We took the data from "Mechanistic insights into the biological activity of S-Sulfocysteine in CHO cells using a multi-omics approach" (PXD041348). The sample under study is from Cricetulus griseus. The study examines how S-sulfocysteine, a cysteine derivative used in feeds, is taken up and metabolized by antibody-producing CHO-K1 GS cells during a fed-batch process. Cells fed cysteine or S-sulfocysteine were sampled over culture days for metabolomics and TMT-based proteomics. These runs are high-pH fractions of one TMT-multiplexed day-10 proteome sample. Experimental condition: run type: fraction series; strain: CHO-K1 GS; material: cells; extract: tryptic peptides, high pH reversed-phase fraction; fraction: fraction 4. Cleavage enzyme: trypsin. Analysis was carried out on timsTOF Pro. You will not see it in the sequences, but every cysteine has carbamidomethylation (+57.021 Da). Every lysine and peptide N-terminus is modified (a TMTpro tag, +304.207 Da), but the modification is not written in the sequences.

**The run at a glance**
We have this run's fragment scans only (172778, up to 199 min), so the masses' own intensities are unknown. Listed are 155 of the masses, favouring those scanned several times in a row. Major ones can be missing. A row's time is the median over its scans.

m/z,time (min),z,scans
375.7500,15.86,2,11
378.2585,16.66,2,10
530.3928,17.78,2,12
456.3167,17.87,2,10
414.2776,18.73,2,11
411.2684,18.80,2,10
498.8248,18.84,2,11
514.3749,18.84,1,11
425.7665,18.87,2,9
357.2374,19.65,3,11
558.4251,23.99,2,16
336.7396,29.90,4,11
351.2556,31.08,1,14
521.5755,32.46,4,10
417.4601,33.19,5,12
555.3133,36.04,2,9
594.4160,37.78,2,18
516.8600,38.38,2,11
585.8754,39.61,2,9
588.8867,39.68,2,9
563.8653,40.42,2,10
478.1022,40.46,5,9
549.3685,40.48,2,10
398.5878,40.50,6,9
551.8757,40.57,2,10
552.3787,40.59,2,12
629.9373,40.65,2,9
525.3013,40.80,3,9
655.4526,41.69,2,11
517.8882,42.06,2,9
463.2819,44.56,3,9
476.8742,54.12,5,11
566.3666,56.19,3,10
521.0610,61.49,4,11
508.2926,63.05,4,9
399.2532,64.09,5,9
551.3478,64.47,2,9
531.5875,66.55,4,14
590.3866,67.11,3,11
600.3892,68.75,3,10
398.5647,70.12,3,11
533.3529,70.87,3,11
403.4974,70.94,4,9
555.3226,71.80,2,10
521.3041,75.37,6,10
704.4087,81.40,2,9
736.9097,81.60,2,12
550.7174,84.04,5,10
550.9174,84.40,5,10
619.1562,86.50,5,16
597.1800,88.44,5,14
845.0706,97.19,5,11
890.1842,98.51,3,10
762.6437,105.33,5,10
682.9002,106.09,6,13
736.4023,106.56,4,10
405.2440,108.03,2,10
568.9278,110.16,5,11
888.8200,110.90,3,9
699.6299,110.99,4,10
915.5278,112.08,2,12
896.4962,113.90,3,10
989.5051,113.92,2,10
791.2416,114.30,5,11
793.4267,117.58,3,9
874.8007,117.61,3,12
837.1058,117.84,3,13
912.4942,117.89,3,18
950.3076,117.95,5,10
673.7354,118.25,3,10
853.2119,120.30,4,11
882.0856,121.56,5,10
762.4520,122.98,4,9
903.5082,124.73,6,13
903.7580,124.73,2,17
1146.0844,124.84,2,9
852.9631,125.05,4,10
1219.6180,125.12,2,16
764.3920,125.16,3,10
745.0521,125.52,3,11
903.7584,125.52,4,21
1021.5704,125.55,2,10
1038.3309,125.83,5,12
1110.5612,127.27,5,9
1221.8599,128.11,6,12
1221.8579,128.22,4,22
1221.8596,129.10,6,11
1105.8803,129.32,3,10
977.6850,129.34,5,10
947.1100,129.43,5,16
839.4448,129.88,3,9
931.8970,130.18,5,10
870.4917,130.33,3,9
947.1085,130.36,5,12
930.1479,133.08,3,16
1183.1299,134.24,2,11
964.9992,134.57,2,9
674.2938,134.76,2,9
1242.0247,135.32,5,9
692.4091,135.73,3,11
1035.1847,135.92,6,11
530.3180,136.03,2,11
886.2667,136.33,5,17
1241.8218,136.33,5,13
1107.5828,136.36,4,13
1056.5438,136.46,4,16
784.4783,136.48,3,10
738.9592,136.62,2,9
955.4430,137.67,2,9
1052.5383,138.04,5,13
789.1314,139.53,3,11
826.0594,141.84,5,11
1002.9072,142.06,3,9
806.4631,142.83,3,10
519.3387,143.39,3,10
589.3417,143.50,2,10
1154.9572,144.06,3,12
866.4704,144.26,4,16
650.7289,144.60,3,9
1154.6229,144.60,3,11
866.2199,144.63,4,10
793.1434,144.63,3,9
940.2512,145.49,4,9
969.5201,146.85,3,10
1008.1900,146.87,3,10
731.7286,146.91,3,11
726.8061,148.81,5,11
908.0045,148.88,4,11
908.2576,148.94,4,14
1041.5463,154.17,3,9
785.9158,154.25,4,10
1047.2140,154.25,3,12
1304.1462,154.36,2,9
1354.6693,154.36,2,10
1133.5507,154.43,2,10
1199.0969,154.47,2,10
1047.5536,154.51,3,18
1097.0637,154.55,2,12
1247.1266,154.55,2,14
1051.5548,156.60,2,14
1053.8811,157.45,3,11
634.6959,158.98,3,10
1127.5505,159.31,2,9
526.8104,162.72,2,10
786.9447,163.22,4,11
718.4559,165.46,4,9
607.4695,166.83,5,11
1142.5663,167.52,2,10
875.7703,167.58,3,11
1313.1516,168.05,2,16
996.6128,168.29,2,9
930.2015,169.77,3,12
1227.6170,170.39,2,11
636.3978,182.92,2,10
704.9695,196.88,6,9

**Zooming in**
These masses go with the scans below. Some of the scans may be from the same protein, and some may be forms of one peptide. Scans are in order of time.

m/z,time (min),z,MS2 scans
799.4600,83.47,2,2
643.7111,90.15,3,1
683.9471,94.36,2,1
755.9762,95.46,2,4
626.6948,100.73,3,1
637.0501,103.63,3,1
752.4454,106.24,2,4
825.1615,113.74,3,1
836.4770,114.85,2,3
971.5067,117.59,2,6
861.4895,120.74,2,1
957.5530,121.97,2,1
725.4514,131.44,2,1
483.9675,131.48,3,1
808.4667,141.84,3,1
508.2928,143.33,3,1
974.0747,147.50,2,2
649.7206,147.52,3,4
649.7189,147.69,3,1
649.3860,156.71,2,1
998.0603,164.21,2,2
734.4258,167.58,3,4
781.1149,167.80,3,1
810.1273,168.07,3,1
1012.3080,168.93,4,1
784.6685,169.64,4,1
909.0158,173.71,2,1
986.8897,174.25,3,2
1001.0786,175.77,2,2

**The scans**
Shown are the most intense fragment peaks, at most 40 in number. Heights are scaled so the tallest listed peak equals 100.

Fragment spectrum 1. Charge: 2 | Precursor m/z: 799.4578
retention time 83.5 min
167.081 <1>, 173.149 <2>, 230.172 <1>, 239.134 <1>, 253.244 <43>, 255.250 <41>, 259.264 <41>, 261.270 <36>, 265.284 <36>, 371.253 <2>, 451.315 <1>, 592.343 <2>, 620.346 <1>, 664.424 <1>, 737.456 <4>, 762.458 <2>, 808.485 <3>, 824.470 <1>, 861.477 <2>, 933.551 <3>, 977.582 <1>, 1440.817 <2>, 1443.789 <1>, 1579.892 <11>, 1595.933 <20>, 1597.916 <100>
Top candidate: PSMGLAANTK, probability 0.65
From: Monocarboxylate transporter 1 (Slc16a1, G3IDS7), if the peptide is right
Identified fragments:
167.081 <1> ?, 173.149 <2> ?, 230.172 <1> ?, 239.134 <1> ?, 253.244 <43> ?, 255.250 <41> ?, 259.264 <41> ?, 261.270 <36> ?, 265.284 <36> ?, 371.253 <2> ?, 451.315 <1> y1, 592.343 <2> a3, 620.346 <1> b3, 664.424 <1> ?, 737.456 <4> y4, 762.458 <2> ?, 808.485 <3> y5, 824.470 <1> ?, 861.477 <2> b6, 933.551 <3> ?, 977.582 <1> ?, 1440.817 <2> ?, 1443.789 <1> ?, 1579.892 <11> ?, 1595.933 <20> ?, 1597.916 <100> prec

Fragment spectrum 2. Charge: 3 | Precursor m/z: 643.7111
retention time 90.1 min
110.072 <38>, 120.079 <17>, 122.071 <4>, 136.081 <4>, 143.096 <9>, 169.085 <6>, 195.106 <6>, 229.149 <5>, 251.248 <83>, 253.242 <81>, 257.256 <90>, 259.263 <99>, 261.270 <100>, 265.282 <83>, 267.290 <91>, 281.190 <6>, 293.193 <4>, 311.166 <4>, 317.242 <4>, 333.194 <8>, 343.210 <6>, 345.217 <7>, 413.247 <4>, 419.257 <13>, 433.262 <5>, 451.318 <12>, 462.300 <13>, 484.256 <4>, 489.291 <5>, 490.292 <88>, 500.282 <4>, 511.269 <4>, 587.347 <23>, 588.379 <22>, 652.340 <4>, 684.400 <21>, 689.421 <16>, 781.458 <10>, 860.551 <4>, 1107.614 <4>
Top candidate: NAPPPFAAAVTHK, probability 0.99
From: Protein phosphatase 1F (Ppm1f, G3HFY1)
Identified fragments:
110.072 <38> H immonium, 120.079 <17> F immonium, 122.071 <4> ?, 136.081 <4> ?, 143.096 <9> ?, 169.085 <6> ?, 195.106 <6> ?, 229.149 <5> ?, 251.248 <83> ?, 253.242 <81> ?, 257.256 <90> ?, 259.263 <99> ?, 261.270 <100> ?, 265.282 <83> ?, 267.290 <91> ?, 281.190 <6> ?, 293.193 <4> ?, 311.166 <4> ?, 317.242 <4> ?, 333.194 <8> ?, 343.210 <6> ?, 345.217 <7> y3^2+, 413.247 <4> ?, 419.257 <13> b1, 433.262 <5> ?, 451.318 <12> y1, 462.300 <13> a2, 484.256 <4> internal-PPFAA, 489.291 <5> ?, 490.292 <88> b2, 500.282 <4> ?, 511.269 <4> ?, 587.347 <23> b3, 588.379 <22> y2, 652.340 <4> ?, 684.400 <21> b4, 689.421 <16> y3, 781.458 <10> b5, 860.551 <4> ?, 1107.614 <4> ?

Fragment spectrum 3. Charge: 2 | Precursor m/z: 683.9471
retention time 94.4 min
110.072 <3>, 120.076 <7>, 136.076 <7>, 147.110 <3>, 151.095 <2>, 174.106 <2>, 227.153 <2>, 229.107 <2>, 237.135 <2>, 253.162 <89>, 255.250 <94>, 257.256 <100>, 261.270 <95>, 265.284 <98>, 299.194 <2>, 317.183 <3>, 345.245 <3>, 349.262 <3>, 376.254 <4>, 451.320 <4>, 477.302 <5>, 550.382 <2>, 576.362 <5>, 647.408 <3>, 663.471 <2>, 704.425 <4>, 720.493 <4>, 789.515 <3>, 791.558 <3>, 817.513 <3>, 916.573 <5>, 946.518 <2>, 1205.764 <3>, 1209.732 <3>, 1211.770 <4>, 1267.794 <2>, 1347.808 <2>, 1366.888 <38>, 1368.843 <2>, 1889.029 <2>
Top candidate: ATVAGLVK, probability 0.90
From: FAS-associated death domain protein (Fadd, G3HQ71)
Identified fragments:
110.072 <3> ?, 120.076 <7> ?, 136.076 <7> ?, 147.110 <3> ?, 151.095 <2> ?, 174.106 <2> ?, 227.153 <2> ?, 229.107 <2> ?, 237.135 <2> ?, 253.162 <89> ?, 255.250 <94> ?, 257.256 <100> ?, 261.270 <95> ?, 265.284 <98> ?, 299.194 <2> ?, 317.183 <3> ?, 345.245 <3> ?, 349.262 <3> ?, 376.254 <4> b1, 451.320 <4> y1, 477.302 <5> b2, 550.382 <2> y2, 576.362 <5> b3, 647.408 <3> b4, 663.471 <2> y3, 704.425 <4> b5, 720.493 <4> y4, 789.515 <3> a6, 791.558 <3> ?, 817.513 <3> b6, 916.573 <5> b7, 946.518 <2> ?, 1205.764 <3> ?, 1209.732 <3> ?, 1211.770 <4> ?, 1267.794 <2> ?, 1347.808 <2> ?, 1366.888 <38> prec, 1368.843 <2> ?, 1889.029 <2> ?

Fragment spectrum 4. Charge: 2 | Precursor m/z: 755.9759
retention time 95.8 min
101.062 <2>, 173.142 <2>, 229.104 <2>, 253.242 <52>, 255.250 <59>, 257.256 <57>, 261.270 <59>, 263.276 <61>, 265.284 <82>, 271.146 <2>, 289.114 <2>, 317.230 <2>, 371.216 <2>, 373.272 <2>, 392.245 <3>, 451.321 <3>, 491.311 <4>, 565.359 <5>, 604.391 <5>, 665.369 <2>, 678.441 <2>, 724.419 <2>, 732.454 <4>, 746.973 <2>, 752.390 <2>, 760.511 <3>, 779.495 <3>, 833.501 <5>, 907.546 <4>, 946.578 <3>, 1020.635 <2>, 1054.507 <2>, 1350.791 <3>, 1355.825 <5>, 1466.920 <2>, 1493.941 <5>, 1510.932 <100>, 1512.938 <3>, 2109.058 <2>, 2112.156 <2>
Top candidate: SVLQTINK, probability 0.90
From: Monocarboxylate transporter 1 (Slc16a1, G3IDS7)
Identified fragments:
101.062 <2> ?, 173.142 <2> ?, 229.104 <2> ?, 253.242 <52> ?, 255.250 <59> ?, 257.256 <57> ?, 261.270 <59> ?, 263.276 <61> ?, 265.284 <82> ?, 271.146 <2> ?, 289.114 <2> ?, 317.230 <2> ?, 371.216 <2> ?, 373.272 <2> ?, 392.245 <3> b1, 451.321 <3> y1, 491.311 <4> b2, 565.359 <5> y2, 604.391 <5> b3, 665.369 <2> ?, 678.441 <2> y3, 724.419 <2> ?, 732.454 <4> b4, 746.973 <2> prec-H2O^2+, 752.390 <2> ?, 760.511 <3> ?, 779.495 <3> y4, 833.501 <5> b5, 907.546 <4> y5, 946.578 <3> b6, 1020.635 <2> y6, 1054.507 <2> ?, 1350.791 <3> ?, 1355.825 <5> ?, 1466.920 <2> ?, 1493.941 <5> ?, 1510.932 <100> prec, 1512.938 <3> ?, 2109.058 <2> ?, 2112.156 <2> ?

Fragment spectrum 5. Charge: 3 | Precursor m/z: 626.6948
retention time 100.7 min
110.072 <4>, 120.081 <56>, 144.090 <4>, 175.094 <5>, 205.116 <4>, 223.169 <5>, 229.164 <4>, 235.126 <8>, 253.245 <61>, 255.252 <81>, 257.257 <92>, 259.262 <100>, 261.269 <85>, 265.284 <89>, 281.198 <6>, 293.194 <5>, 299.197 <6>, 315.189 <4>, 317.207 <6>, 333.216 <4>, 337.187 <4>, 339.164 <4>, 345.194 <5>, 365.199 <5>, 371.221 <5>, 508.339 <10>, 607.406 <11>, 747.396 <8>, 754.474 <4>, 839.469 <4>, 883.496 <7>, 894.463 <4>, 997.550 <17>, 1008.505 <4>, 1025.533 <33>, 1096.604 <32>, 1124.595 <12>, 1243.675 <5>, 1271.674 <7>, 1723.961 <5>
Top candidate: RDSTFNVFVGK, probability 0.75
From: peptidylprolyl isomerase (Fkbp9, G3HMQ0), if the peptide is right
Identified fragments:
110.072 <4> ?, 120.081 <56> F immonium, 144.090 <4> ?, 175.094 <5> ?, 205.116 <4> ?, 223.169 <5> ?, 229.164 <4> ?, 235.126 <8> ?, 253.245 <61> ?, 255.252 <81> ?, 257.257 <92> ?, 259.262 <100> ?, 261.269 <85> ?, 265.284 <89> ?, 281.198 <6> ?, 293.194 <5> ?, 299.197 <6> ?, 315.189 <4> ?, 317.207 <6> ?, 333.216 <4> ?, 337.187 <4> ?, 339.164 <4> ?, 345.194 <5> ?, 365.199 <5> ?, 371.221 <5> ?, 508.339 <10> y2, 607.406 <11> y3, 747.396 <8> b4-NH3, 754.474 <4> y4, 839.469 <4> ?, 883.496 <7> ?, 894.463 <4> b5-NH3, 997.550 <17> ?, 1008.505 <4> b6-NH3, 1025.533 <33> b6, 1096.604 <32> a7, 1124.595 <12> b7, 1243.675 <5> a8, 1271.674 <7> b8, 1723.961 <5> ?

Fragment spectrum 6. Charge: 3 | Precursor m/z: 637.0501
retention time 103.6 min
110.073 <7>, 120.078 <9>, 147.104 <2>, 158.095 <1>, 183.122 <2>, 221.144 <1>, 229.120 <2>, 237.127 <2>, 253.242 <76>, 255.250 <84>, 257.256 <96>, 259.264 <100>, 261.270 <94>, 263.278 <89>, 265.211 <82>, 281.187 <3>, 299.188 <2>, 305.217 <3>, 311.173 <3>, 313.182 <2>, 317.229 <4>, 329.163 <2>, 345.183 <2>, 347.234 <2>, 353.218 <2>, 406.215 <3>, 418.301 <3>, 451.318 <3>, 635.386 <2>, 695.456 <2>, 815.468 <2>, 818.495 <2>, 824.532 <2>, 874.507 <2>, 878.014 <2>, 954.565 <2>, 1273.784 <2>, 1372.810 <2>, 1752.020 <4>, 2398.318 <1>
Top candidate: LKEMFNSK, probability 0.90
From: N-acetylgalactosamine kinase (H671_6g15682, A0A061I297)
Identified fragments:
110.073 <7> ?, 120.078 <9> F immonium, 147.104 <2> ?, 158.095 <1> ?, 183.122 <2> ?, 221.144 <1> ?, 229.120 <2> ?, 237.127 <2> ?, 253.242 <76> ?, 255.250 <84> ?, 257.256 <96> ?, 259.264 <100> ?, 261.270 <94> ?, 263.278 <89> ?, 265.211 <82> ?, 281.187 <3> ?, 299.188 <2> ?, 305.217 <3> intact tag, 311.173 <3> ?, 313.182 <2> ?, 317.229 <4> ?, 329.163 <2> ?, 345.183 <2> ?, 347.234 <2> ?, 353.218 <2> ?, 406.215 <3> ?, 418.301 <3> b1, 451.318 <3> y1, 635.386 <2> ?, 695.456 <2> ?, 815.468 <2> ?, 818.495 <2> ?, 824.532 <2> ?, 874.507 <2> ?, 878.014 <2> ?, 954.565 <2> ?, 1273.784 <2> ?, 1372.810 <2> ?, 1752.020 <4> ?, 2398.318 <1> ?

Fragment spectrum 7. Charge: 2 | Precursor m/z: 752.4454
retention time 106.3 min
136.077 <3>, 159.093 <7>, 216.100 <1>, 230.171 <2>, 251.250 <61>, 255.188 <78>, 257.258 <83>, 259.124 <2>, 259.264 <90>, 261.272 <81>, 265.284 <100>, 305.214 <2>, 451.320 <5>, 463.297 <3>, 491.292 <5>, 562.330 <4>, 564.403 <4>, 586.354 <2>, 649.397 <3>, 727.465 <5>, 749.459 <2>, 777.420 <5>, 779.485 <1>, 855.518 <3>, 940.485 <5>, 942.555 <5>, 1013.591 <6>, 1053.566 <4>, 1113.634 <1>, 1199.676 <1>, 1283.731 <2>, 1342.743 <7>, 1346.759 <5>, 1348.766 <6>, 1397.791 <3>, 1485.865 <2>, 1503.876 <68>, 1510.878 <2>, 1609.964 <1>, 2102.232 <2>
Top candidate: WASQYLK, probability 0.90
From: Endoplasmic reticulum resident protein 29 (Erp29, G3H284)
Identified fragments:
136.077 <3> Y immonium, 159.093 <7> W immonium, 216.100 <1> ?, 230.171 <2> ?, 251.250 <61> ?, 255.188 <78> ?, 257.258 <83> ?, 259.124 <2> ?, 259.264 <90> ?, 261.272 <81> ?, 265.284 <100> ?, 305.214 <2> intact tag, 451.320 <5> y1, 463.297 <3> a1, 491.292 <5> b1, 562.330 <4> b2, 564.403 <4> y2, 586.354 <2> ?, 649.397 <3> ?, 727.465 <5> y3, 749.459 <2> ?, 777.420 <5> b4, 779.485 <1> ?, 855.518 <3> y4, 940.485 <5> b5, 942.555 <5> y5, 1013.591 <6> y6, 1053.566 <4> b6, 1113.634 <1> ?, 1199.676 <1> ?, 1283.731 <2> ?, 1342.743 <7> ?, 1346.759 <5> ?, 1348.766 <6> ?, 1397.791 <3> ?, 1485.865 <2> ?, 1503.876 <68> prec, 1510.878 <2> ?, 1609.964 <1> ?, 2102.232 <2> ?

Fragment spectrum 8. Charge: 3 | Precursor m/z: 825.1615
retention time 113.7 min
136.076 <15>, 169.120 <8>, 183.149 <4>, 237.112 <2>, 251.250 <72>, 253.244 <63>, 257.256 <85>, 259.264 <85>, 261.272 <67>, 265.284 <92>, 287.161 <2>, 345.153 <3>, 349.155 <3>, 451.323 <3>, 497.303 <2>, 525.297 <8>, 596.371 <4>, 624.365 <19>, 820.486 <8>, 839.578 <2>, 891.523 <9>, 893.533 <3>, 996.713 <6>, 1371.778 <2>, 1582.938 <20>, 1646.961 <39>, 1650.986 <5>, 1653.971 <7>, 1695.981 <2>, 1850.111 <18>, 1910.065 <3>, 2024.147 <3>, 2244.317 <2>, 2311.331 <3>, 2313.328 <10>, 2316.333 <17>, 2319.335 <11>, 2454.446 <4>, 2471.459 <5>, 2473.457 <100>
Top candidate: GYVPVAPICTDKIK, probability 0.90
From: Putative protein-lysine deacylase ABHD14B (Abhd14b, G3H894)
Identified fragments:
136.076 <15> Y immonium, 169.120 <8> ?, 183.149 <4> ?, 237.112 <2> ?, 251.250 <72> ?, 253.244 <63> ?, 257.256 <85> ?, 259.264 <85> ?, 261.272 <67> ?, 265.284 <92> ?, 287.161 <2> ?, 345.153 <3> ?, 349.155 <3> ?, 451.323 <3> y1, 497.303 <2> a2, 525.297 <8> b2, 596.371 <4> a3, 624.365 <19> b3, 820.486 <8> b5, 839.578 <2> ?, 891.523 <9> b6, 893.533 <3> ?, 996.713 <6> y3, 1371.778 <2> ?, 1582.938 <20> y8, 1646.961 <39> ?, 1650.986 <5> ?, 1653.971 <7> y9, 1695.981 <2> ?, 1850.111 <18> y11, 1910.065 <3> b12, 2024.147 <3> ?, 2244.317 <2> ?, 2311.331 <3> ?, 2313.328 <10> ?, 2316.333 <17> ?, 2319.335 <11> ?, 2454.446 <4> ?, 2471.459 <5> ?, 2473.457 <100> prec

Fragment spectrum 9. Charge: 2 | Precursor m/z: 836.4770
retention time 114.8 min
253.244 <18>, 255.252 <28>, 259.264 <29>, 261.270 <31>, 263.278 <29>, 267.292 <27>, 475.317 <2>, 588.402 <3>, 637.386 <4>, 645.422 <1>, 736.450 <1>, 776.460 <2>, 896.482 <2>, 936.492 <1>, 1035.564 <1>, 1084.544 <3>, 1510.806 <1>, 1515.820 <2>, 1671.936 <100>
Top candidate: GLLGMCVGEK, probability 0.90
From: peptidylprolyl isomerase (Fkbp9, G3HMQ0)
Identified fragments:
253.244 <18> ?, 255.252 <28> ?, 259.264 <29> ?, 261.270 <31> ?, 263.278 <29> ?, 267.292 <27> ?, 475.317 <2> b2, 588.402 <3> b3, 637.386 <4> y3, 645.422 <1> b4, 736.450 <1> y4, 776.460 <2> b5, 896.482 <2> y5, 936.492 <1> b6, 1035.564 <1> b7, 1084.544 <3> y7, 1510.806 <1> ?, 1515.820 <2> ?, 1671.936 <100> prec

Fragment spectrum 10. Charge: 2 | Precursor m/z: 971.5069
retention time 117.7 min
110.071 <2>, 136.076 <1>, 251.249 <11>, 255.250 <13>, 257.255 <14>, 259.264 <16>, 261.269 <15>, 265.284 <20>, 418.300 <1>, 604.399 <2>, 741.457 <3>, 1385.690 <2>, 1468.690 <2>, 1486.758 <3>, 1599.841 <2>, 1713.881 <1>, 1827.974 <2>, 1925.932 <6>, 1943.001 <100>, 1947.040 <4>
Top candidate: IGAFGYMECSAK, probability 0.60
From: Transforming protein RhoA-like protein (H671_4g12612, A0A061I739), if the peptide is right
Identified fragments:
110.071 <2> ?, 136.076 <1> Y immonium, 251.249 <11> ?, 255.250 <13> ?, 257.255 <14> ?, 259.264 <16> ?, 261.269 <15> ?, 265.284 <20> ?, 418.300 <1> b1, 604.399 <2> ?, 741.457 <3> ?, 1385.690 <2> ?, 1468.690 <2> ?, 1486.758 <3> ?, 1599.841 <2> ?, 1713.881 <1> ?, 1827.974 <2> ?, 1925.932 <6> ?, 1943.001 <100> ?, 1947.040 <4> ?

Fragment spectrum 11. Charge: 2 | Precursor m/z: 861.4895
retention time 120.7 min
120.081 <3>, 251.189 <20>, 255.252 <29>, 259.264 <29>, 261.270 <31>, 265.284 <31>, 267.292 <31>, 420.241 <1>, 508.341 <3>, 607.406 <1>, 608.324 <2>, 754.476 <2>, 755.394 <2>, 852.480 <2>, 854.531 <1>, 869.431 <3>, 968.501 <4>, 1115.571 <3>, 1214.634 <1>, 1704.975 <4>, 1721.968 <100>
Top candidate: DSTFNVFVGK, probability 0.90
From: peptidylprolyl isomerase (Fkbp9, G3HMQ0)
Identified fragments:
120.081 <3> F immonium, 251.189 <20> ?, 255.252 <29> ?, 259.264 <29> ?, 261.270 <31> ?, 265.284 <31> ?, 267.292 <31> ?, 420.241 <1> b1, 508.341 <3> y2, 607.406 <1> y3, 608.324 <2> b3, 754.476 <2> y4, 755.394 <2> b4, 852.480 <2> prec-H2O^2+, 854.531 <1> ?, 869.431 <3> b5, 968.501 <4> b6, 1115.571 <3> b7, 1214.634 <1> b8, 1704.975 <4> ?, 1721.968 <100> prec

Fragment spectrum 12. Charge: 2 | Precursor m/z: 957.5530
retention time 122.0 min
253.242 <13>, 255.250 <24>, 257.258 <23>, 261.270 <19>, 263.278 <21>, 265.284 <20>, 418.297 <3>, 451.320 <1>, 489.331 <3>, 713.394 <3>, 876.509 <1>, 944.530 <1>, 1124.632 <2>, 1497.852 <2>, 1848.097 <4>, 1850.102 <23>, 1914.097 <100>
Top candidate: LAPGFNAEM[Oxidation]IVK, probability 0.90
From: peptidylprolyl isomerase (Fkbp9, G3HMQ0)
Identified fragments:
253.242 <13> ?, 255.250 <24> ?, 257.258 <23> ?, 261.270 <19> ?, 263.278 <21> ?, 265.284 <20> ?, 418.297 <3> b1, 451.320 <1> y1, 489.331 <3> b2, 713.394 <3> y10^2+, 876.509 <1> ?, 944.530 <1> ?, 1124.632 <2> y7, 1497.852 <2> ?, 1848.097 <4> ?, 1850.102 <23> ?, 1914.097 <100> prec

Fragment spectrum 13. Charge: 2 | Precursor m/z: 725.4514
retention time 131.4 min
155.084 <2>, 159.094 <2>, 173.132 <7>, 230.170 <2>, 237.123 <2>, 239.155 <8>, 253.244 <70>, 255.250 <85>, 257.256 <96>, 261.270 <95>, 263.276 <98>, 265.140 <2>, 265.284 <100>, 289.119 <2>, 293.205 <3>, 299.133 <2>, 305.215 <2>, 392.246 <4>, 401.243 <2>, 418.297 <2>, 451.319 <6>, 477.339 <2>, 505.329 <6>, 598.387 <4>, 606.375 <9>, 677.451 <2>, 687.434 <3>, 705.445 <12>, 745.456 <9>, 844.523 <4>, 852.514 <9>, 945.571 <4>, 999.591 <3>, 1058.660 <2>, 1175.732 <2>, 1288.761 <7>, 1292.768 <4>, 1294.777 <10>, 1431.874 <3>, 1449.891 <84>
Top candidate: SITVFFK, probability 0.90
From: Monocarboxylate transporter 1 (Slc16a1, G3IDS7)
Identified fragments:
155.084 <2> ?, 159.094 <2> ?, 173.132 <7> ?, 230.170 <2> ?, 237.123 <2> ?, 239.155 <8> ?, 253.244 <70> ?, 255.250 <85> ?, 257.256 <96> ?, 261.270 <95> ?, 263.276 <98> ?, 265.140 <2> ?, 265.284 <100> ?, 289.119 <2> ?, 293.205 <3> ?, 299.133 <2> ?, 305.215 <2> intact tag, 392.246 <4> b1, 401.243 <2> ?, 418.297 <2> ?, 451.319 <6> y1, 477.339 <2> a2, 505.329 <6> b2, 598.387 <4> y2, 606.375 <9> b3, 677.451 <2> a4, 687.434 <3> b4-H2O, 705.445 <12> b4, 745.456 <9> y3, 844.523 <4> y4, 852.514 <9> b5, 945.571 <4> y5, 999.591 <3> ?, 1058.660 <2> y6, 1175.732 <2> ?, 1288.761 <7> ?, 1292.768 <4> ?, 1294.777 <10> ?, 1431.874 <3> ?, 1449.891 <84> prec

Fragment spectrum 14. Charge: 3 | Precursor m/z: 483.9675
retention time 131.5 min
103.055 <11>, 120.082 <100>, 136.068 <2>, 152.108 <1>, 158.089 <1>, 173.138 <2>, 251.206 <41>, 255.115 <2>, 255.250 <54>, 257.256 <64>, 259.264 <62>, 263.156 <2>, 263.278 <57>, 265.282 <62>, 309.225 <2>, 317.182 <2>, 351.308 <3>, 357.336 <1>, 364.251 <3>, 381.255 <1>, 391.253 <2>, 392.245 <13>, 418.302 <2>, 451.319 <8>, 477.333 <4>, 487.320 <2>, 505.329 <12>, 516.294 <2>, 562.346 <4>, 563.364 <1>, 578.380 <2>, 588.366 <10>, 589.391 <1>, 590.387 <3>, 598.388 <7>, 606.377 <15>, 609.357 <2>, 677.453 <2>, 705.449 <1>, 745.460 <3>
Same neutral mass as scan 13, in a different charge state and at about the same time. The peaks in common include scan 13's b1, b2, b3, b4, y1, y2 and y3.
Top candidate: SITVFFK, probability 0.99
From: Monocarboxylate transporter 1 (Slc16a1, G3IDS7)
Identified fragments:
103.055 <11> ?, 120.082 <100> F immonium, 136.068 <2> ?, 152.108 <1> ?, 158.089 <1> ?, 173.138 <2> ?, 251.206 <41> ?, 255.115 <2> ?, 255.250 <54> ?, 257.256 <64> ?, 259.264 <62> ?, 263.156 <2> ?, 263.278 <57> ?, 265.282 <62> ?, 309.225 <2> ?, 317.182 <2> ?, 351.308 <3> ?, 357.336 <1> ?, 364.251 <3> a1, 381.255 <1> ?, 391.253 <2> ?, 392.245 <13> b1, 418.302 <2> ?, 451.319 <8> y1, 477.333 <4> a2, 487.320 <2> b2-H2O, 505.329 <12> b2, 516.294 <2> ?, 562.346 <4> ?, 563.364 <1> ?, 578.380 <2> a3, 588.366 <10> b3-H2O, 589.391 <1> ?, 590.387 <3> ?, 598.388 <7> y2, 606.377 <15> b3, 609.357 <2> ?, 677.453 <2> a4, 705.449 <1> b4, 745.460 <3> y3

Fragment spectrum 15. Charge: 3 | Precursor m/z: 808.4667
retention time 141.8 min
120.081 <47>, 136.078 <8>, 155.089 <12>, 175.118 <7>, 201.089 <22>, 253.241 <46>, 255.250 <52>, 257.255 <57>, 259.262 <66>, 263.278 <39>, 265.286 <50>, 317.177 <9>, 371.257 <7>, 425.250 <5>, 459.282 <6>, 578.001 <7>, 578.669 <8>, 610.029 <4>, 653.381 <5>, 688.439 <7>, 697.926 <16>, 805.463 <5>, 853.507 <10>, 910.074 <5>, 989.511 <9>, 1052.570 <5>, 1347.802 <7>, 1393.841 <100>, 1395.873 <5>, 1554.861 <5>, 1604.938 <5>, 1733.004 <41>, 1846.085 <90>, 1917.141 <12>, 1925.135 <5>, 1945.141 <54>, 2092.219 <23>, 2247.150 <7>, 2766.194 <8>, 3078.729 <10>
Top candidate: HSLFATKPGGGALVFLEA, probability 0.80
From: N-acetylgalactosamine kinase (H671_6g15682, A0A061I297), if the peptide is right
Identified fragments:
120.081 <47> F immonium, 136.078 <8> ?, 155.089 <12> ?, 175.118 <7> ?, 201.089 <22> y2-H2O, 253.241 <46> ?, 255.250 <52> ?, 257.255 <57> ?, 259.262 <66> ?, 263.278 <39> ?, 265.286 <50> ?, 317.177 <9> ?, 371.257 <7> ?, 425.250 <5> ?, 459.282 <6> ?, 578.001 <7> ?, 578.669 <8> ?, 610.029 <4> ?, 653.381 <5> ?, 688.439 <7> ?, 697.926 <16> ?, 805.463 <5> ?, 853.507 <10> ?, 910.074 <5> ?, 989.511 <9> ?, 1052.570 <5> ?, 1347.802 <7> ?, 1393.841 <100> b7, 1395.873 <5> ?, 1554.861 <5> ?, 1604.938 <5> b10, 1733.004 <41> b12, 1846.085 <90> b13, 1917.141 <12> ?, 1925.135 <5> ?, 1945.141 <54> b14, 2092.219 <23> b15, 2247.150 <7> ?, 2766.194 <8> ?, 3078.729 <10> ?

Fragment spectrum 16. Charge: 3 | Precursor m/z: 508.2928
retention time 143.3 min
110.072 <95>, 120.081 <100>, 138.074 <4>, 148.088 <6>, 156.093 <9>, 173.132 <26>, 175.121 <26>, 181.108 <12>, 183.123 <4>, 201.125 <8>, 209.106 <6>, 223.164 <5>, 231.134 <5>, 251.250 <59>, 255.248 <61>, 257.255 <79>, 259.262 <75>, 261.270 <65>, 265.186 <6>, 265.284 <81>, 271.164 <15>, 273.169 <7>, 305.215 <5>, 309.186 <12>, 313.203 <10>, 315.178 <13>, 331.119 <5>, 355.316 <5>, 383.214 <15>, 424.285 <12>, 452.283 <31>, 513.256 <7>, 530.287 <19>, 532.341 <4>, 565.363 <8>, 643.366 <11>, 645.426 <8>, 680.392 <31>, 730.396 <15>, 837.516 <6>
Top candidate: FLDLSLFAHR, probability 0.99
From: Monocarboxylate transporter 1 (Slc16a1, G3IDS7)
Identified fragments:
110.072 <95> H immonium, 120.081 <100> F immonium, 138.074 <4> ?, 148.088 <6> ?, 156.093 <9> ?, 173.132 <26> ?, 175.121 <26> y1, 181.108 <12> ?, 183.123 <4> ?, 201.125 <8> ?, 209.106 <6> ?, 223.164 <5> ?, 231.134 <5> ?, 251.250 <59> ?, 255.248 <61> ?, 257.255 <79> ?, 259.262 <75> ?, 261.270 <65> ?, 265.186 <6> ?, 265.284 <81> ?, 271.164 <15> ?, 273.169 <7> ?, 305.215 <5> intact tag, 309.186 <12> ?, 313.203 <10> ?, 315.178 <13> ?, 331.119 <5> ?, 355.316 <5> ?, 383.214 <15> y3, 424.285 <12> a1, 452.283 <31> b1, 513.256 <7> y4-NH3, 530.287 <19> y4, 532.341 <4> ?, 565.363 <8> b2, 643.366 <11> y5, 645.426 <8> ?, 680.392 <31> b3, 730.396 <15> y6, 837.516 <6> ?

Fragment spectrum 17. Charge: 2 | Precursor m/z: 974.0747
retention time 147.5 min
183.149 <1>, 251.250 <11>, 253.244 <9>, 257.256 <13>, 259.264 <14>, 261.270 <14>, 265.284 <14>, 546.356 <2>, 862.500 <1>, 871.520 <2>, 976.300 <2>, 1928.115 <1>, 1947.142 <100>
Top candidate: GALPLDTITFYK, probability 0.90
From: Endoplasmic reticulum resident protein 29 (Erp29, G3H284)
Identified fragments:
183.149 <1> ?, 251.250 <11> ?, 253.244 <9> ?, 257.256 <13> ?, 259.264 <14> ?, 261.270 <14> ?, 265.284 <14> ?, 546.356 <2> b3, 862.500 <1> y4, 871.520 <2> b6, 976.300 <2> ?, 1928.115 <1> ?, 1947.142 <100> prec

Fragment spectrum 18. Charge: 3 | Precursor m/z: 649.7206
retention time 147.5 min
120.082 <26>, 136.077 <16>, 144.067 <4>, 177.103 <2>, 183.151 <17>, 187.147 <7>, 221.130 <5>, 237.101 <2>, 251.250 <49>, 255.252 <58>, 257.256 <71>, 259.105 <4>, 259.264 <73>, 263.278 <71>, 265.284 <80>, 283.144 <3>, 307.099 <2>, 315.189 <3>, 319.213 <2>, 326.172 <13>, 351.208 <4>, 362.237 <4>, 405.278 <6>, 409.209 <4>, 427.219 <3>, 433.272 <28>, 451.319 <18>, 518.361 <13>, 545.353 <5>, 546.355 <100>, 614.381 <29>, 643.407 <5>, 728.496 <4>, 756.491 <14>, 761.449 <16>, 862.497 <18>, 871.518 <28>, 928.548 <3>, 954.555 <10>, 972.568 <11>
Same neutral mass as scan 17, at another charge and at about the same time. Shared peaks include that scan's b3, b6 and y4.
Top candidate: GALPLDTITFYK, probability 0.99
From: Endoplasmic reticulum resident protein 29 (Erp29, G3H284)
Identified fragments:
120.082 <26> F immonium, 136.077 <16> Y immonium, 144.067 <4> ?, 177.103 <2> ?, 183.151 <17> ?, 187.147 <7> ?, 221.130 <5> ?, 237.101 <2> ?, 251.250 <49> ?, 255.252 <58> ?, 257.256 <71> ?, 259.105 <4> ?, 259.264 <73> ?, 263.278 <71> ?, 265.284 <80> ?, 283.144 <3> ?, 307.099 <2> ?, 315.189 <3> ?, 319.213 <2> ?, 326.172 <13> internal-PLD, 351.208 <4> ?, 362.237 <4> b1, 405.278 <6> a2, 409.209 <4> ?, 427.219 <3> internal-PLDT, 433.272 <28> b2, 451.319 <18> y1, 518.361 <13> a3, 545.353 <5> ?, 546.355 <100> b3, 614.381 <29> y2, 643.407 <5> b4, 728.496 <4> a5, 756.491 <14> b5, 761.449 <16> y3, 862.497 <18> y4, 871.518 <28> b6, 928.548 <3> ?, 954.555 <10> b7-H2O, 972.568 <11> b7

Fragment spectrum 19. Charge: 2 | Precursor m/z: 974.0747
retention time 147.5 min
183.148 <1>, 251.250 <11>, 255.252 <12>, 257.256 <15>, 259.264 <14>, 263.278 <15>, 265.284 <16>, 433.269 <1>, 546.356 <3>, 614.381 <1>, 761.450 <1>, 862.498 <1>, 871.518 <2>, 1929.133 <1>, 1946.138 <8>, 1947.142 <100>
The same precursor as scan 17 and at about the same time. Shared peaks include that scan's b3, b6 and y4.
Top candidate: GALPLDTITFYK, probability 0.90
From: Endoplasmic reticulum resident protein 29 (Erp29, G3H284)
Identified fragments:
183.148 <1> ?, 251.250 <11> ?, 255.252 <12> ?, 257.256 <15> ?, 259.264 <14> ?, 263.278 <15> ?, 265.284 <16> ?, 433.269 <1> b2, 546.356 <3> b3, 614.381 <1> y2, 761.450 <1> y3, 862.498 <1> y4, 871.518 <2> b6, 1929.133 <1> ?, 1946.138 <8> ?, 1947.142 <100> prec

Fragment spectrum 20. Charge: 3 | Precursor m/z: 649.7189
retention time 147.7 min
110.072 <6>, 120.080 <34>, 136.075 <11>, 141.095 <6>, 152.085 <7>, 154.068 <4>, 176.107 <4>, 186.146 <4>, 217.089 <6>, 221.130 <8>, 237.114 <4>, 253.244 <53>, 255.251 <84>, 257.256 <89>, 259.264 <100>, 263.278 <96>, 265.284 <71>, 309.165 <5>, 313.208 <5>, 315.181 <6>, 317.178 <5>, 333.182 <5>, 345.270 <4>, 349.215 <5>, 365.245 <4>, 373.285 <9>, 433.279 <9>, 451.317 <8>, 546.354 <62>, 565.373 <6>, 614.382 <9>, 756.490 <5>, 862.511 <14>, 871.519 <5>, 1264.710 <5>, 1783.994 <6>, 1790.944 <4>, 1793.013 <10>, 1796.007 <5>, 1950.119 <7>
Same neutral mass as scan 17, in a different charge state and at about the same time. The peaks in common include scan 17's b3, b6 and y4.
Top candidate: GALPLDTITFYK, probability 0.99
From: Endoplasmic reticulum resident protein 29 (Erp29, G3H284)
Identified fragments:
110.072 <6> ?, 120.080 <34> F immonium, 136.075 <11> Y immonium, 141.095 <6> ?, 152.085 <7> ?, 154.068 <4> ?, 176.107 <4> ?, 186.146 <4> ?, 217.089 <6> ?, 221.130 <8> ?, 237.114 <4> ?, 253.244 <53> ?, 255.251 <84> ?, 257.256 <89> ?, 259.264 <100> ?, 263.278 <96> ?, 265.284 <71> ?, 309.165 <5> ?, 313.208 <5> ?, 315.181 <6> ?, 317.178 <5> ?, 333.182 <5> ?, 345.270 <4> ?, 349.215 <5> ?, 365.245 <4> ?, 373.285 <9> ?, 433.279 <9> b2, 451.317 <8> y1, 546.354 <62> b3, 565.373 <6> ?, 614.382 <9> y2, 756.490 <5> b5, 862.511 <14> y4, 871.519 <5> b6, 1264.710 <5> ?, 1783.994 <6> ?, 1790.944 <4> ?, 1793.013 <10> ?, 1796.007 <5> ?, 1950.119 <7> ?

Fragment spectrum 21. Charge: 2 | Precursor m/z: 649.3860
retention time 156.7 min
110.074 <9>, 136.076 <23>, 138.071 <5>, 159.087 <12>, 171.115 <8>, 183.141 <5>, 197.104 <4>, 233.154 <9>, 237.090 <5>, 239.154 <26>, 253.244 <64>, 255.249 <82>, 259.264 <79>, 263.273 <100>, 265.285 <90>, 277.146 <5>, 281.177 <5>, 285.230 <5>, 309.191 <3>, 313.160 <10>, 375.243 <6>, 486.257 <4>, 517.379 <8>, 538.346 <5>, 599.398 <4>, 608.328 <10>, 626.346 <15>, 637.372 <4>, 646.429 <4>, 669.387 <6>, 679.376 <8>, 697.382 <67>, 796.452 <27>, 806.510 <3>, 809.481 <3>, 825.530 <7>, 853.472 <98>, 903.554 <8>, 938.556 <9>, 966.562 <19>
Top candidate: FSSAVGLVTI, probability 0.99
From: Monocarboxylate transporter 1 (Slc16a1, G3IDS7)
Identified fragments:
110.074 <9> ?, 136.076 <23> ?, 138.071 <5> ?, 159.087 <12> ?, 171.115 <8> ?, 183.141 <5> ?, 197.104 <4> ?, 233.154 <9> ?, 237.090 <5> ?, 239.154 <26> ?, 253.244 <64> ?, 255.249 <82> ?, 259.264 <79> ?, 263.273 <100> ?, 265.285 <90> ?, 277.146 <5> ?, 281.177 <5> ?, 285.230 <5> ?, 309.191 <3> ?, 313.160 <10> ?, 375.243 <6> ?, 486.257 <4> ?, 517.379 <8> ?, 538.346 <5> ?, 599.398 <4> ?, 608.328 <10> ?, 626.346 <15> b3, 637.372 <4> ?, 646.429 <4> ?, 669.387 <6> a4, 679.376 <8> b4-H2O, 697.382 <67> b4, 796.452 <27> b5, 806.510 <3> ?, 809.481 <3> ?, 825.530 <7> ?, 853.472 <98> b6, 903.554 <8> ?, 938.556 <9> a7, 966.562 <19> b7

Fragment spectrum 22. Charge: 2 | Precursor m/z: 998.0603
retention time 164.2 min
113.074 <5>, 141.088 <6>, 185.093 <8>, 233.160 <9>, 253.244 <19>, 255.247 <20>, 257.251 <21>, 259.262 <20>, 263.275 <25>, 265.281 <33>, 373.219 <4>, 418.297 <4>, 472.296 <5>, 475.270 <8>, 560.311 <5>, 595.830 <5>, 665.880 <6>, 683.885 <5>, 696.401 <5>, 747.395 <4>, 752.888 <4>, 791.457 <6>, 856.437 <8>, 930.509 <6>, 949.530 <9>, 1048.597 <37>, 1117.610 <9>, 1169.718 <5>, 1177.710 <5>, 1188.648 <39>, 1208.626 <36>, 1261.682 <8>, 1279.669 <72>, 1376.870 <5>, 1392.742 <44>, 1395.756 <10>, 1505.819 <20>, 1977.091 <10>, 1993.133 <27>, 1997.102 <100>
Top candidate: LQSGTTGVCALIVGTTL, probability 0.99
From: Protein phosphatase 1F (Ppm1f, G3HFY1)
Identified fragments:
113.074 <5> ?, 141.088 <6> ?, 185.093 <8> ?, 233.160 <9> ?, 253.244 <19> ?, 255.247 <20> ?, 257.251 <21> ?, 259.262 <20> ?, 263.275 <25> ?, 265.281 <33> ?, 373.219 <4> ?, 418.297 <4> b1, 472.296 <5> ?, 475.270 <8> ?, 560.311 <5> ?, 595.830 <5> ?, 665.880 <6> ?, 683.885 <5> ?, 696.401 <5> ?, 747.395 <4> ?, 752.888 <4> ?, 791.457 <6> b5, 856.437 <8> ?, 930.509 <6> ?, 949.530 <9> b7, 1048.597 <37> b8, 1117.610 <9> ?, 1169.718 <5> ?, 1177.710 <5> ?, 1188.648 <39> ?, 1208.626 <36> b9, 1261.682 <8> ?, 1279.669 <72> b10, 1376.870 <5> ?, 1392.742 <44> b11, 1395.756 <10> ?, 1505.819 <20> b12, 1977.091 <10> ?, 1993.133 <27> ?, 1997.102 <100> ?

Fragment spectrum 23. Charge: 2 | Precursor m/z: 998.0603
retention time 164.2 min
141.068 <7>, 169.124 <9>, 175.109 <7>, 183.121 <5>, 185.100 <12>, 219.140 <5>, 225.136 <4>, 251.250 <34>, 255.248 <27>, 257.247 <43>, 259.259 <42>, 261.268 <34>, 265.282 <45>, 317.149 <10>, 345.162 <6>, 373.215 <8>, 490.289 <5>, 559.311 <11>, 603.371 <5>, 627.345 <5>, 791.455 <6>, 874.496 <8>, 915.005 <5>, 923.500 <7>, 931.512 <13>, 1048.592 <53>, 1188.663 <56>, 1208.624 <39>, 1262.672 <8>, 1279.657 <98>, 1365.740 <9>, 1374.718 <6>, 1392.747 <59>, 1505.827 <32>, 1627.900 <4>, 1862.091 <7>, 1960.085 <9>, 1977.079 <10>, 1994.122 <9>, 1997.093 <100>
The same precursor as scan 22 and at about the same time. The peaks in common include that scan's b5, b8, b9, b10, b11 and b12.
Top candidate: LQSGTTGVCALIVGTTL, probability 0.90
From: Protein phosphatase 1F (Ppm1f, G3HFY1)
Identified fragments:
141.068 <7> ?, 169.124 <9> ?, 175.109 <7> ?, 183.121 <5> ?, 185.100 <12> ?, 219.140 <5> ?, 225.136 <4> ?, 251.250 <34> ?, 255.248 <27> ?, 257.247 <43> ?, 259.259 <42> ?, 261.268 <34> ?, 265.282 <45> ?, 317.149 <10> ?, 345.162 <6> ?, 373.215 <8> ?, 490.289 <5> y5, 559.311 <11> ?, 603.371 <5> y6, 627.345 <5> ?, 791.455 <6> b5, 874.496 <8> b6-H2O, 915.005 <5> ?, 923.500 <7> ?, 931.512 <13> b7-H2O, 1048.592 <53> b8, 1188.663 <56> ?, 1208.624 <39> b9, 1262.672 <8> ?, 1279.657 <98> b10, 1365.740 <9> ?, 1374.718 <6> b11-H2O, 1392.747 <59> b11, 1505.827 <32> b12, 1627.900 <4> ?, 1862.091 <7> ?, 1960.085 <9> ?, 1977.079 <10> ?, 1994.122 <9> ?, 1997.093 <100> ?

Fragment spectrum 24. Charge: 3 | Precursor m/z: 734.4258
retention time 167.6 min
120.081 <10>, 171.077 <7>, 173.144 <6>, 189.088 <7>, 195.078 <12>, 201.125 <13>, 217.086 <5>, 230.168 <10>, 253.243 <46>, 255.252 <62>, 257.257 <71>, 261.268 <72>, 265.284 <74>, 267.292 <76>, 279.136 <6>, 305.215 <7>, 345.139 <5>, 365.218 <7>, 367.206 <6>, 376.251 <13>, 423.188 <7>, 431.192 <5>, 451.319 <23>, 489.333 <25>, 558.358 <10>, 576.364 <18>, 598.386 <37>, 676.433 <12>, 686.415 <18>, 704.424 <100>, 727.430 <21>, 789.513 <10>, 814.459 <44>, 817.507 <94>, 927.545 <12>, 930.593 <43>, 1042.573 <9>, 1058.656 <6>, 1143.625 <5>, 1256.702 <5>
Top candidate: AISQLLQTDLSEFK, probability 0.99
From: Protein phosphatase 1F (Ppm1f, G3HFY1)
Identified fragments:
120.081 <10> F immonium, 171.077 <7> ?, 173.144 <6> ?, 189.088 <7> ?, 195.078 <12> ?, 201.125 <13> internal-IS, 217.086 <5> ?, 230.168 <10> ?, 253.243 <46> ?, 255.252 <62> ?, 257.257 <71> ?, 261.268 <72> ?, 265.284 <74> ?, 267.292 <76> ?, 279.136 <6> ?, 305.215 <7> intact tag, 345.139 <5> internal-QTD, 365.218 <7> ?, 367.206 <6> ?, 376.251 <13> b1, 423.188 <7> ?, 431.192 <5> ?, 451.319 <23> y1, 489.333 <25> b2, 558.358 <10> b3-H2O, 576.364 <18> b3, 598.386 <37> y2, 676.433 <12> a4, 686.415 <18> b4-H2O, 704.424 <100> b4, 727.430 <21> y3, 789.513 <10> a5, 814.459 <44> y4, 817.507 <94> b5, 927.545 <12> y5, 930.593 <43> b6, 1042.573 <9> y6, 1058.656 <6> b7, 1143.625 <5> y7, 1256.702 <5> b9-H2O

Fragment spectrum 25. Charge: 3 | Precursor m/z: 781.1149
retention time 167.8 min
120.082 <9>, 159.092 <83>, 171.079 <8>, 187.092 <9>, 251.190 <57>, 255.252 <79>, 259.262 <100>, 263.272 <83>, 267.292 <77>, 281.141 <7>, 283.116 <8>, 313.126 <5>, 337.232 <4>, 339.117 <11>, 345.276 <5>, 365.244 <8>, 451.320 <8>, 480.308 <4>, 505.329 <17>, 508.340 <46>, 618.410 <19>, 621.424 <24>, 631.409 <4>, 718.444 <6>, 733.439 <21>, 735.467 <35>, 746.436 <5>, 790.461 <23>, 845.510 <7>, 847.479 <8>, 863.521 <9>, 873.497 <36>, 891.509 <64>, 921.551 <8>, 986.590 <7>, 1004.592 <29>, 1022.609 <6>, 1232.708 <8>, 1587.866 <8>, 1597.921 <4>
Top candidate: SLLDGTLLDSTWNLGK, probability 0.99
From: peptidylprolyl isomerase (Fkbp9, G3HMQ0)
Identified fragments:
120.082 <9> ?, 159.092 <83> W immonium, 171.079 <8> ?, 187.092 <9> ?, 251.190 <57> ?, 255.252 <79> ?, 259.262 <100> ?, 263.272 <83> ?, 267.292 <77> ?, 281.141 <7> ?, 283.116 <8> ?, 313.126 <5> ?, 337.232 <4> ?, 339.117 <11> ?, 345.276 <5> ?, 365.244 <8> ?, 451.320 <8> y1, 480.308 <4> ?, 505.329 <17> b2, 508.340 <46> y2, 618.410 <19> b3, 621.424 <24> y3, 631.409 <4> ?, 718.444 <6> y4-NH3, 733.439 <21> b4, 735.467 <35> y4, 746.436 <5> ?, 790.461 <23> b5, 845.510 <7> ?, 847.479 <8> ?, 863.521 <9> ?, 873.497 <36> b6-H2O, 891.509 <64> b6, 921.551 <8> y5, 986.590 <7> b7-H2O, 1004.592 <29> b7, 1022.609 <6> ?, 1232.708 <8> b9, 1587.866 <8> ?, 1597.921 <4> ?

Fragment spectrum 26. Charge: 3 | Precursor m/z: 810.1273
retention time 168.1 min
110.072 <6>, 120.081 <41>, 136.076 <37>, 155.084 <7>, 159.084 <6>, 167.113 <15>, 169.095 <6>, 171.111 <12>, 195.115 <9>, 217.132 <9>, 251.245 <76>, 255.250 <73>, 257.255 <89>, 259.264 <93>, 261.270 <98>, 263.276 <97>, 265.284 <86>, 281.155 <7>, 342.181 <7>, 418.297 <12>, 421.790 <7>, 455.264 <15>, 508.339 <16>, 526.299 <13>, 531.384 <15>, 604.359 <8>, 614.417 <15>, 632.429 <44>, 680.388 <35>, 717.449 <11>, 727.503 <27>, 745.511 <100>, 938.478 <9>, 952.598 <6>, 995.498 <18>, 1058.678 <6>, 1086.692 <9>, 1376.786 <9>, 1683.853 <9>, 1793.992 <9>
Top candidate: IITIPPFLAYGEEGDGK, probability 0.99
From: peptidylprolyl isomerase (Fkbp9, G3HMQ0)
Identified fragments:
110.072 <6> ?, 120.081 <41> F immonium, 136.076 <37> Y immonium, 155.084 <7> ?, 159.084 <6> ?, 167.113 <15> ?, 169.095 <6> ?, 171.111 <12> ?, 195.115 <9> ?, 217.132 <9> ?, 251.245 <76> ?, 255.250 <73> ?, 257.255 <89> ?, 259.264 <93> ?, 261.270 <98> ?, 263.276 <97> ?, 265.284 <86> ?, 281.155 <7> ?, 342.181 <7> internal-PPF, 418.297 <12> b1, 421.790 <7> ?, 455.264 <15> internal-IPPF, 508.339 <16> y2, 526.299 <13> internal-PPFLA, 531.384 <15> b2, 604.359 <8> ?, 614.417 <15> b3-H2O, 632.429 <44> b3, 680.388 <35> y4, 717.449 <11> ?, 727.503 <27> b4-H2O, 745.511 <100> b4, 938.478 <9> y6, 952.598 <6> ?, 995.498 <18> y7, 1058.678 <6> ?, 1086.692 <9> b7, 1376.786 <9> ?, 1683.853 <9> y13, 1793.992 <9> ?

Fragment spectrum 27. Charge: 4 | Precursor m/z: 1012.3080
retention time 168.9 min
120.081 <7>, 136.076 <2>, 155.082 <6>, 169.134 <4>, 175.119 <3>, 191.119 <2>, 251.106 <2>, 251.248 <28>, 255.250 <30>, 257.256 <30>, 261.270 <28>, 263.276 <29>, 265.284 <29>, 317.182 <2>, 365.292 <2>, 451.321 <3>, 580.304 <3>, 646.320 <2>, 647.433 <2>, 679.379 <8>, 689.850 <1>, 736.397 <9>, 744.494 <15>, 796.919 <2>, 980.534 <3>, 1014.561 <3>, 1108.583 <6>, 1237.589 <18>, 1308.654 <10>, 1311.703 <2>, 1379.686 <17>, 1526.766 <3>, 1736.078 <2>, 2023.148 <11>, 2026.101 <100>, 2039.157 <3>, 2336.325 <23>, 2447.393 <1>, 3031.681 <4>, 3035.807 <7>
Top candidate: GSMVGPFQEAAFALPISGMDKPVFTDPPVK, probability 0.90
From: Peptidyl-prolyl cis-trans isomerase (Pin4, A0A061HZ94)
Identified fragments:
120.081 <7> F immonium, 136.076 <2> ?, 155.082 <6> ?, 169.134 <4> ?, 175.119 <3> ?, 191.119 <2> ?, 251.106 <2> ?, 251.248 <28> ?, 255.250 <30> ?, 257.256 <30> ?, 261.270 <28> ?, 263.276 <29> ?, 265.284 <29> ?, 317.182 <2> ?, 365.292 <2> ?, 451.321 <3> y1, 580.304 <3> b3, 646.320 <2> ?, 647.433 <2> y3, 679.379 <8> b4, 689.850 <1> ?, 736.397 <9> b5, 744.494 <15> y4, 796.919 <2> ?, 980.534 <3> b7, 1014.561 <3> ?, 1108.583 <6> b8, 1237.589 <18> ?, 1308.654 <10> b10, 1311.703 <2> ?, 1379.686 <17> b11, 1526.766 <3> b12, 1736.078 <2> y10, 2023.148 <11> ?, 2026.101 <100> ?, 2039.157 <3> y13, 2336.325 <23> y16, 2447.393 <1> ?, 3031.681 <4> ?, 3035.807 <7> ?

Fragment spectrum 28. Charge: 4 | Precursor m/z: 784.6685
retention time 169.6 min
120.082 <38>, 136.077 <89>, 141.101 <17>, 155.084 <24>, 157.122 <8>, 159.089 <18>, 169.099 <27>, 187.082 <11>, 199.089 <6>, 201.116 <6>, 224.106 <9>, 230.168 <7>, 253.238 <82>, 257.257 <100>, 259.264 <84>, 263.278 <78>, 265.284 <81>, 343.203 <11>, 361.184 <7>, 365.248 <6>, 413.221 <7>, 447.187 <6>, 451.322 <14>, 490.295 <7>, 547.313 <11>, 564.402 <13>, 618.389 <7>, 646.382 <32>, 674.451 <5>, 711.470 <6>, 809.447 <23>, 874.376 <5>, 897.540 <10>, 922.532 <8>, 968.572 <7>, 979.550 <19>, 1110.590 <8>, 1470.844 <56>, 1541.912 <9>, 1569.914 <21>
Top candidate: GQGVYLGMPGCLPAYDALAGEFIK, probability 0.99
From: Endoplasmic reticulum resident protein 29 (Erp29, G3H284)
Identified fragments:
120.082 <38> F immonium, 136.077 <89> Y immonium, 141.101 <17> ?, 155.084 <24> ?, 157.122 <8> ?, 159.089 <18> ?, 169.099 <27> ?, 187.082 <11> ?, 199.089 <6> ?, 201.116 <6> ?, 224.106 <9> ?, 230.168 <7> ?, 253.238 <82> ?, 257.257 <100> ?, 259.264 <84> ?, 263.278 <78> ?, 265.284 <81> ?, 343.203 <11> ?, 361.184 <7> ?, 365.248 <6> ?, 413.221 <7> ?, 447.187 <6> internal-PAYD, 451.322 <14> y1, 490.295 <7> b2, 547.313 <11> b3, 564.402 <13> y2, 618.389 <7> a4, 646.382 <32> b4, 674.451 <5> ?, 711.470 <6> y3, 809.447 <23> b5, 874.376 <5> ?, 897.540 <10> y5, 922.532 <8> b6, 968.572 <7> y6, 979.550 <19> b7, 1110.590 <8> b8, 1470.844 <56> ?, 1541.912 <9> ?, 1569.914 <21> ?

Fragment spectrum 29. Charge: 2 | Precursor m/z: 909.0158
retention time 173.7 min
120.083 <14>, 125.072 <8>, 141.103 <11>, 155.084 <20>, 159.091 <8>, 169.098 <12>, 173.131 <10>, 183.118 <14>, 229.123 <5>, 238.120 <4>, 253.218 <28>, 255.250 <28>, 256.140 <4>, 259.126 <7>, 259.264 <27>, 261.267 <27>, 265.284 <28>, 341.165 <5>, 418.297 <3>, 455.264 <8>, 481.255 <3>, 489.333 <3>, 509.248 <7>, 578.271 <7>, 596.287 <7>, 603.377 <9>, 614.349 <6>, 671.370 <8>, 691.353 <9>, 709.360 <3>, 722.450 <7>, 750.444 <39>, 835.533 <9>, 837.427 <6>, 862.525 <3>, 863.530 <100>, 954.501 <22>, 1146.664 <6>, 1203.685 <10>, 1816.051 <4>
Top candidate: LANFIPWGPASIQV, probability 0.99
From: Tubulin gamma chain (LOC100751452, A0A9J7H108)
Identified fragments:
120.083 <14> ?, 125.072 <8> ?, 141.103 <11> internal-PA-CO, 155.084 <20> ?, 159.091 <8> W immonium, 169.098 <12> internal-PA, 173.131 <10> ?, 183.118 <14> ?, 229.123 <5> ?, 238.120 <4> ?, 253.218 <28> ?, 255.250 <28> ?, 256.140 <4> ?, 259.126 <7> ?, 259.264 <27> ?, 261.267 <27> ?, 265.284 <28> ?, 341.165 <5> ?, 418.297 <3> b1, 455.264 <8> ?, 481.255 <3> ?, 489.333 <3> b2, 509.248 <7> internal-PWGPA, 578.271 <7> ?, 596.287 <7> ?, 603.377 <9> b3, 614.349 <6> y6, 671.370 <8> y7, 691.353 <9> ?, 709.360 <3> ?, 722.450 <7> a4, 750.444 <39> b4, 835.533 <9> a5, 837.427 <6> ?, 862.525 <3> ?, 863.530 <100> b5, 954.501 <22> y9, 1146.664 <6> b7, 1203.685 <10> b8, 1816.051 <4> ?

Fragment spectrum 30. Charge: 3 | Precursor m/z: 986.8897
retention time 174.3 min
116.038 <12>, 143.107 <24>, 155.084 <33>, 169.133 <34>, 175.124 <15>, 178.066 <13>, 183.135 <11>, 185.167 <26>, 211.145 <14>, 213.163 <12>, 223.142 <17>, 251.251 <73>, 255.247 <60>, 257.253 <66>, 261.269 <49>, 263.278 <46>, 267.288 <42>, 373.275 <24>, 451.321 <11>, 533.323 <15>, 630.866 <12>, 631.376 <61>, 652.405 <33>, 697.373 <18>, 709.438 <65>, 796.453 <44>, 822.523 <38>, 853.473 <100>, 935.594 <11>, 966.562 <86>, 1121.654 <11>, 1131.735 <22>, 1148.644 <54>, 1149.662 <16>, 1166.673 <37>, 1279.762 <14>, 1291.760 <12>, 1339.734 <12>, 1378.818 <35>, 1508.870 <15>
Against scan 21, this peptide measures about 1660.89 Da heavier. Shared peaks include that scan's b4, b5, b6 and b7.
Top candidate: FSSAVGLVTIVECCPVLLGPPLLGR, probability 0.99
From: Monocarboxylate transporter 1 (Slc16a1, G3IDS7)
Identified fragments:
116.038 <12> ?, 143.107 <24> ?, 155.084 <33> ?, 169.133 <34> ?, 175.124 <15> ?, 178.066 <13> ?, 183.135 <11> ?, 185.167 <26> ?, 211.145 <14> internal-PL, 213.163 <12> ?, 223.142 <17> ?, 251.251 <73> ?, 255.247 <60> ?, 257.253 <66> ?, 261.269 <49> ?, 263.278 <46> ?, 267.288 <42> ?, 373.275 <24> ?, 451.321 <11> ?, 533.323 <15> ?, 630.866 <12> ?, 631.376 <61> ?, 652.405 <33> y6, 697.373 <18> b4, 709.438 <65> y7, 796.453 <44> b5, 822.523 <38> y8, 853.473 <100> b6, 935.594 <11> y9, 966.562 <86> b7, 1121.654 <11> ?, 1131.735 <22> y11, 1148.644 <54> b9-H2O, 1149.662 <16> ?, 1166.673 <37> b9, 1279.762 <14> b10, 1291.760 <12> y12, 1339.734 <12> ?, 1378.818 <35> b11, 1508.870 <15> ?

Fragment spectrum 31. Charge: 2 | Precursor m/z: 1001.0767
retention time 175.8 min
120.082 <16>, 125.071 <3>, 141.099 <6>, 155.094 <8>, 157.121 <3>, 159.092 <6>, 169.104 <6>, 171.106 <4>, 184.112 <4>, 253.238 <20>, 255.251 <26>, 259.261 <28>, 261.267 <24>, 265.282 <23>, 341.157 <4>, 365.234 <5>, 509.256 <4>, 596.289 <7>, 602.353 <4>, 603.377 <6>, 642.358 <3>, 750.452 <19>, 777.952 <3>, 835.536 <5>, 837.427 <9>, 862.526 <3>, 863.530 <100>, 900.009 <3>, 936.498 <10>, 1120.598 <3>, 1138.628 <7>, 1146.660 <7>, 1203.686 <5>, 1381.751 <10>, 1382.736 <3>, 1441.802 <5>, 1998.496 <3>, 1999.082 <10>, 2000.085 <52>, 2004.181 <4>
Against scan 29, the neutral mass is about 184.12 Da heavier. Recurring here: that scan's b3, b4, b5, b7 and b8. Moved by the same mass: that scan's y9 to 1138.628 (y11 here).
Top candidate: LANFIPWGPASIQVAL, probability 0.90
From: Tubulin gamma chain (LOC100751452, A0A9J7H108)
Identified fragments:
120.082 <16> F immonium, 125.071 <3> ?, 141.099 <6> ?, 155.094 <8> ?, 157.121 <3> ?, 159.092 <6> W immonium, 169.104 <6> ?, 171.106 <4> ?, 184.112 <4> ?, 253.238 <20> ?, 255.251 <26> ?, 259.261 <28> ?, 261.267 <24> ?, 265.282 <23> ?, 341.157 <4> ?, 365.234 <5> ?, 509.256 <4> ?, 596.289 <7> ?, 602.353 <4> ?, 603.377 <6> b3, 642.358 <3> ?, 750.452 <19> b4, 777.952 <3> ?, 835.536 <5> a5, 837.427 <9> ?, 862.526 <3> ?, 863.530 <100> b5, 900.009 <3> ?, 936.498 <10> ?, 1120.598 <3> y11-H2O, 1138.628 <7> y11, 1146.660 <7> b7, 1203.686 <5> b8, 1381.751 <10> y13-NH3, 1382.736 <3> ?, 1441.802 <5> ?, 1998.496 <3> ?, 1999.082 <10> ?, 2000.085 <52> ?, 2004.181 <4> ?

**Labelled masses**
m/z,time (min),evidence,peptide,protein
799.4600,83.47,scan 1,PSMGLAANTK (uncertain),"Slc16a1, if the peptide is right"
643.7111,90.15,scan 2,NAPPPFAAAVTHK,Ppm1f
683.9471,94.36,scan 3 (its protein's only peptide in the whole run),ATVAGLVK,Fadd (rests on one peptide)
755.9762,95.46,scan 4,SVLQTINK,Slc16a1
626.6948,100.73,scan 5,RDSTFNVFVGK (uncertain),"Fkbp9, if the peptide is right"
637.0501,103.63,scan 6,LKEMFNSK,N-acetylgalactosamine kinase (A0A061I297)
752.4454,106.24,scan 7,WASQYLK,Erp29
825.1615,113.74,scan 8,GYVPVAPICTDKIK,Abhd14b
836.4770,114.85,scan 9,GLLGMCVGEK,Fkbp9
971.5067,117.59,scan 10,IGAFGYMECSAK (uncertain),"Transforming protein RhoA-like protein (A0A061I739), if the peptide is right"
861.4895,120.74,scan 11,DSTFNVFVGK,Fkbp9
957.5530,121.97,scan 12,LAPGFNAEM[Oxidation]IVK,Fkbp9
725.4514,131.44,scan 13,SITVFFK,Slc16a1
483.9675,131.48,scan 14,SITVFFK,Slc16a1
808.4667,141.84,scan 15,HSLFATKPGGGALVFLEA (uncertain),"N-acetylgalactosamine kinase (A0A061I297), if the peptide is right"
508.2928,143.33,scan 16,FLDLSLFAHR,Slc16a1
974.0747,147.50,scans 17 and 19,GALPLDTITFYK,Erp29
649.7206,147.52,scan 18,GALPLDTITFYK,Erp29
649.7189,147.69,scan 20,GALPLDTITFYK,Erp29
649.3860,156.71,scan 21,FSSAVGLVTI,Slc16a1
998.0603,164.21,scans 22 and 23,LQSGTTGVCALIVGTTL,Ppm1f
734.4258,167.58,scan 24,AISQLLQTDLSEFK,Ppm1f
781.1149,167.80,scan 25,SLLDGTLLDSTWNLGK,Fkbp9
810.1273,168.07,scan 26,IITIPPFLAYGEEGDGK,Fkbp9
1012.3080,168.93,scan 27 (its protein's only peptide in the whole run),GSMVGPFQEAAFALPISGMDKPVFTDPPVK,Pin4 (rests on one peptide)
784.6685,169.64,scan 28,GQGVYLGMPGCLPAYDALAGEFIK,Erp29
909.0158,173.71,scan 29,LANFIPWGPASIQV,Tubulin gamma chain (A0A9J7H108)
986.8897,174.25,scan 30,FSSAVGLVTIVECCPVLLGPPLLGR,Slc16a1
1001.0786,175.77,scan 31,LANFIPWGPASIQVAL,Tubulin gamma chain (A0A9J7H108)

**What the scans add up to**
- Scans 2, 22, 23 and 24: 3 peptides of Protein phosphatase 1F (Ppm1f, G3HFY1). These scans cover residues 69-95 and 245-261 of its 448 residues.
- Scans 4, 13, 14, 16, 21 and 30: 5 peptides of Monocarboxylate transporter 1 (Slc16a1, G3IDS7). These scans cover residues 39-45, 237-254 and 380-404 of its 494 residues. Scan 1 may belong here too.
- Scans 7, 17, 18, 19, 20 and 28: 3 peptides of Endoplasmic reticulum resident protein 29 (Erp29, G3H284). These scans cover residues 37-48, 147-170 and 198-204 of its 260 residues.
- Scans 9, 11, 12, 25 and 26: 5 peptides of peptidylprolyl isomerase (Fkbp9, G3HMQ0). These scans cover residues 78-87, 209-218, 220-236, 399-414 and 528-539 of its 570 residues. Scan 5 may belong here too.
- Scans 29 and 31: 2 peptides of Tubulin gamma chain (LOC100751452, A0A9J7H108). These scans cover residues 369-384 of its 475 residues.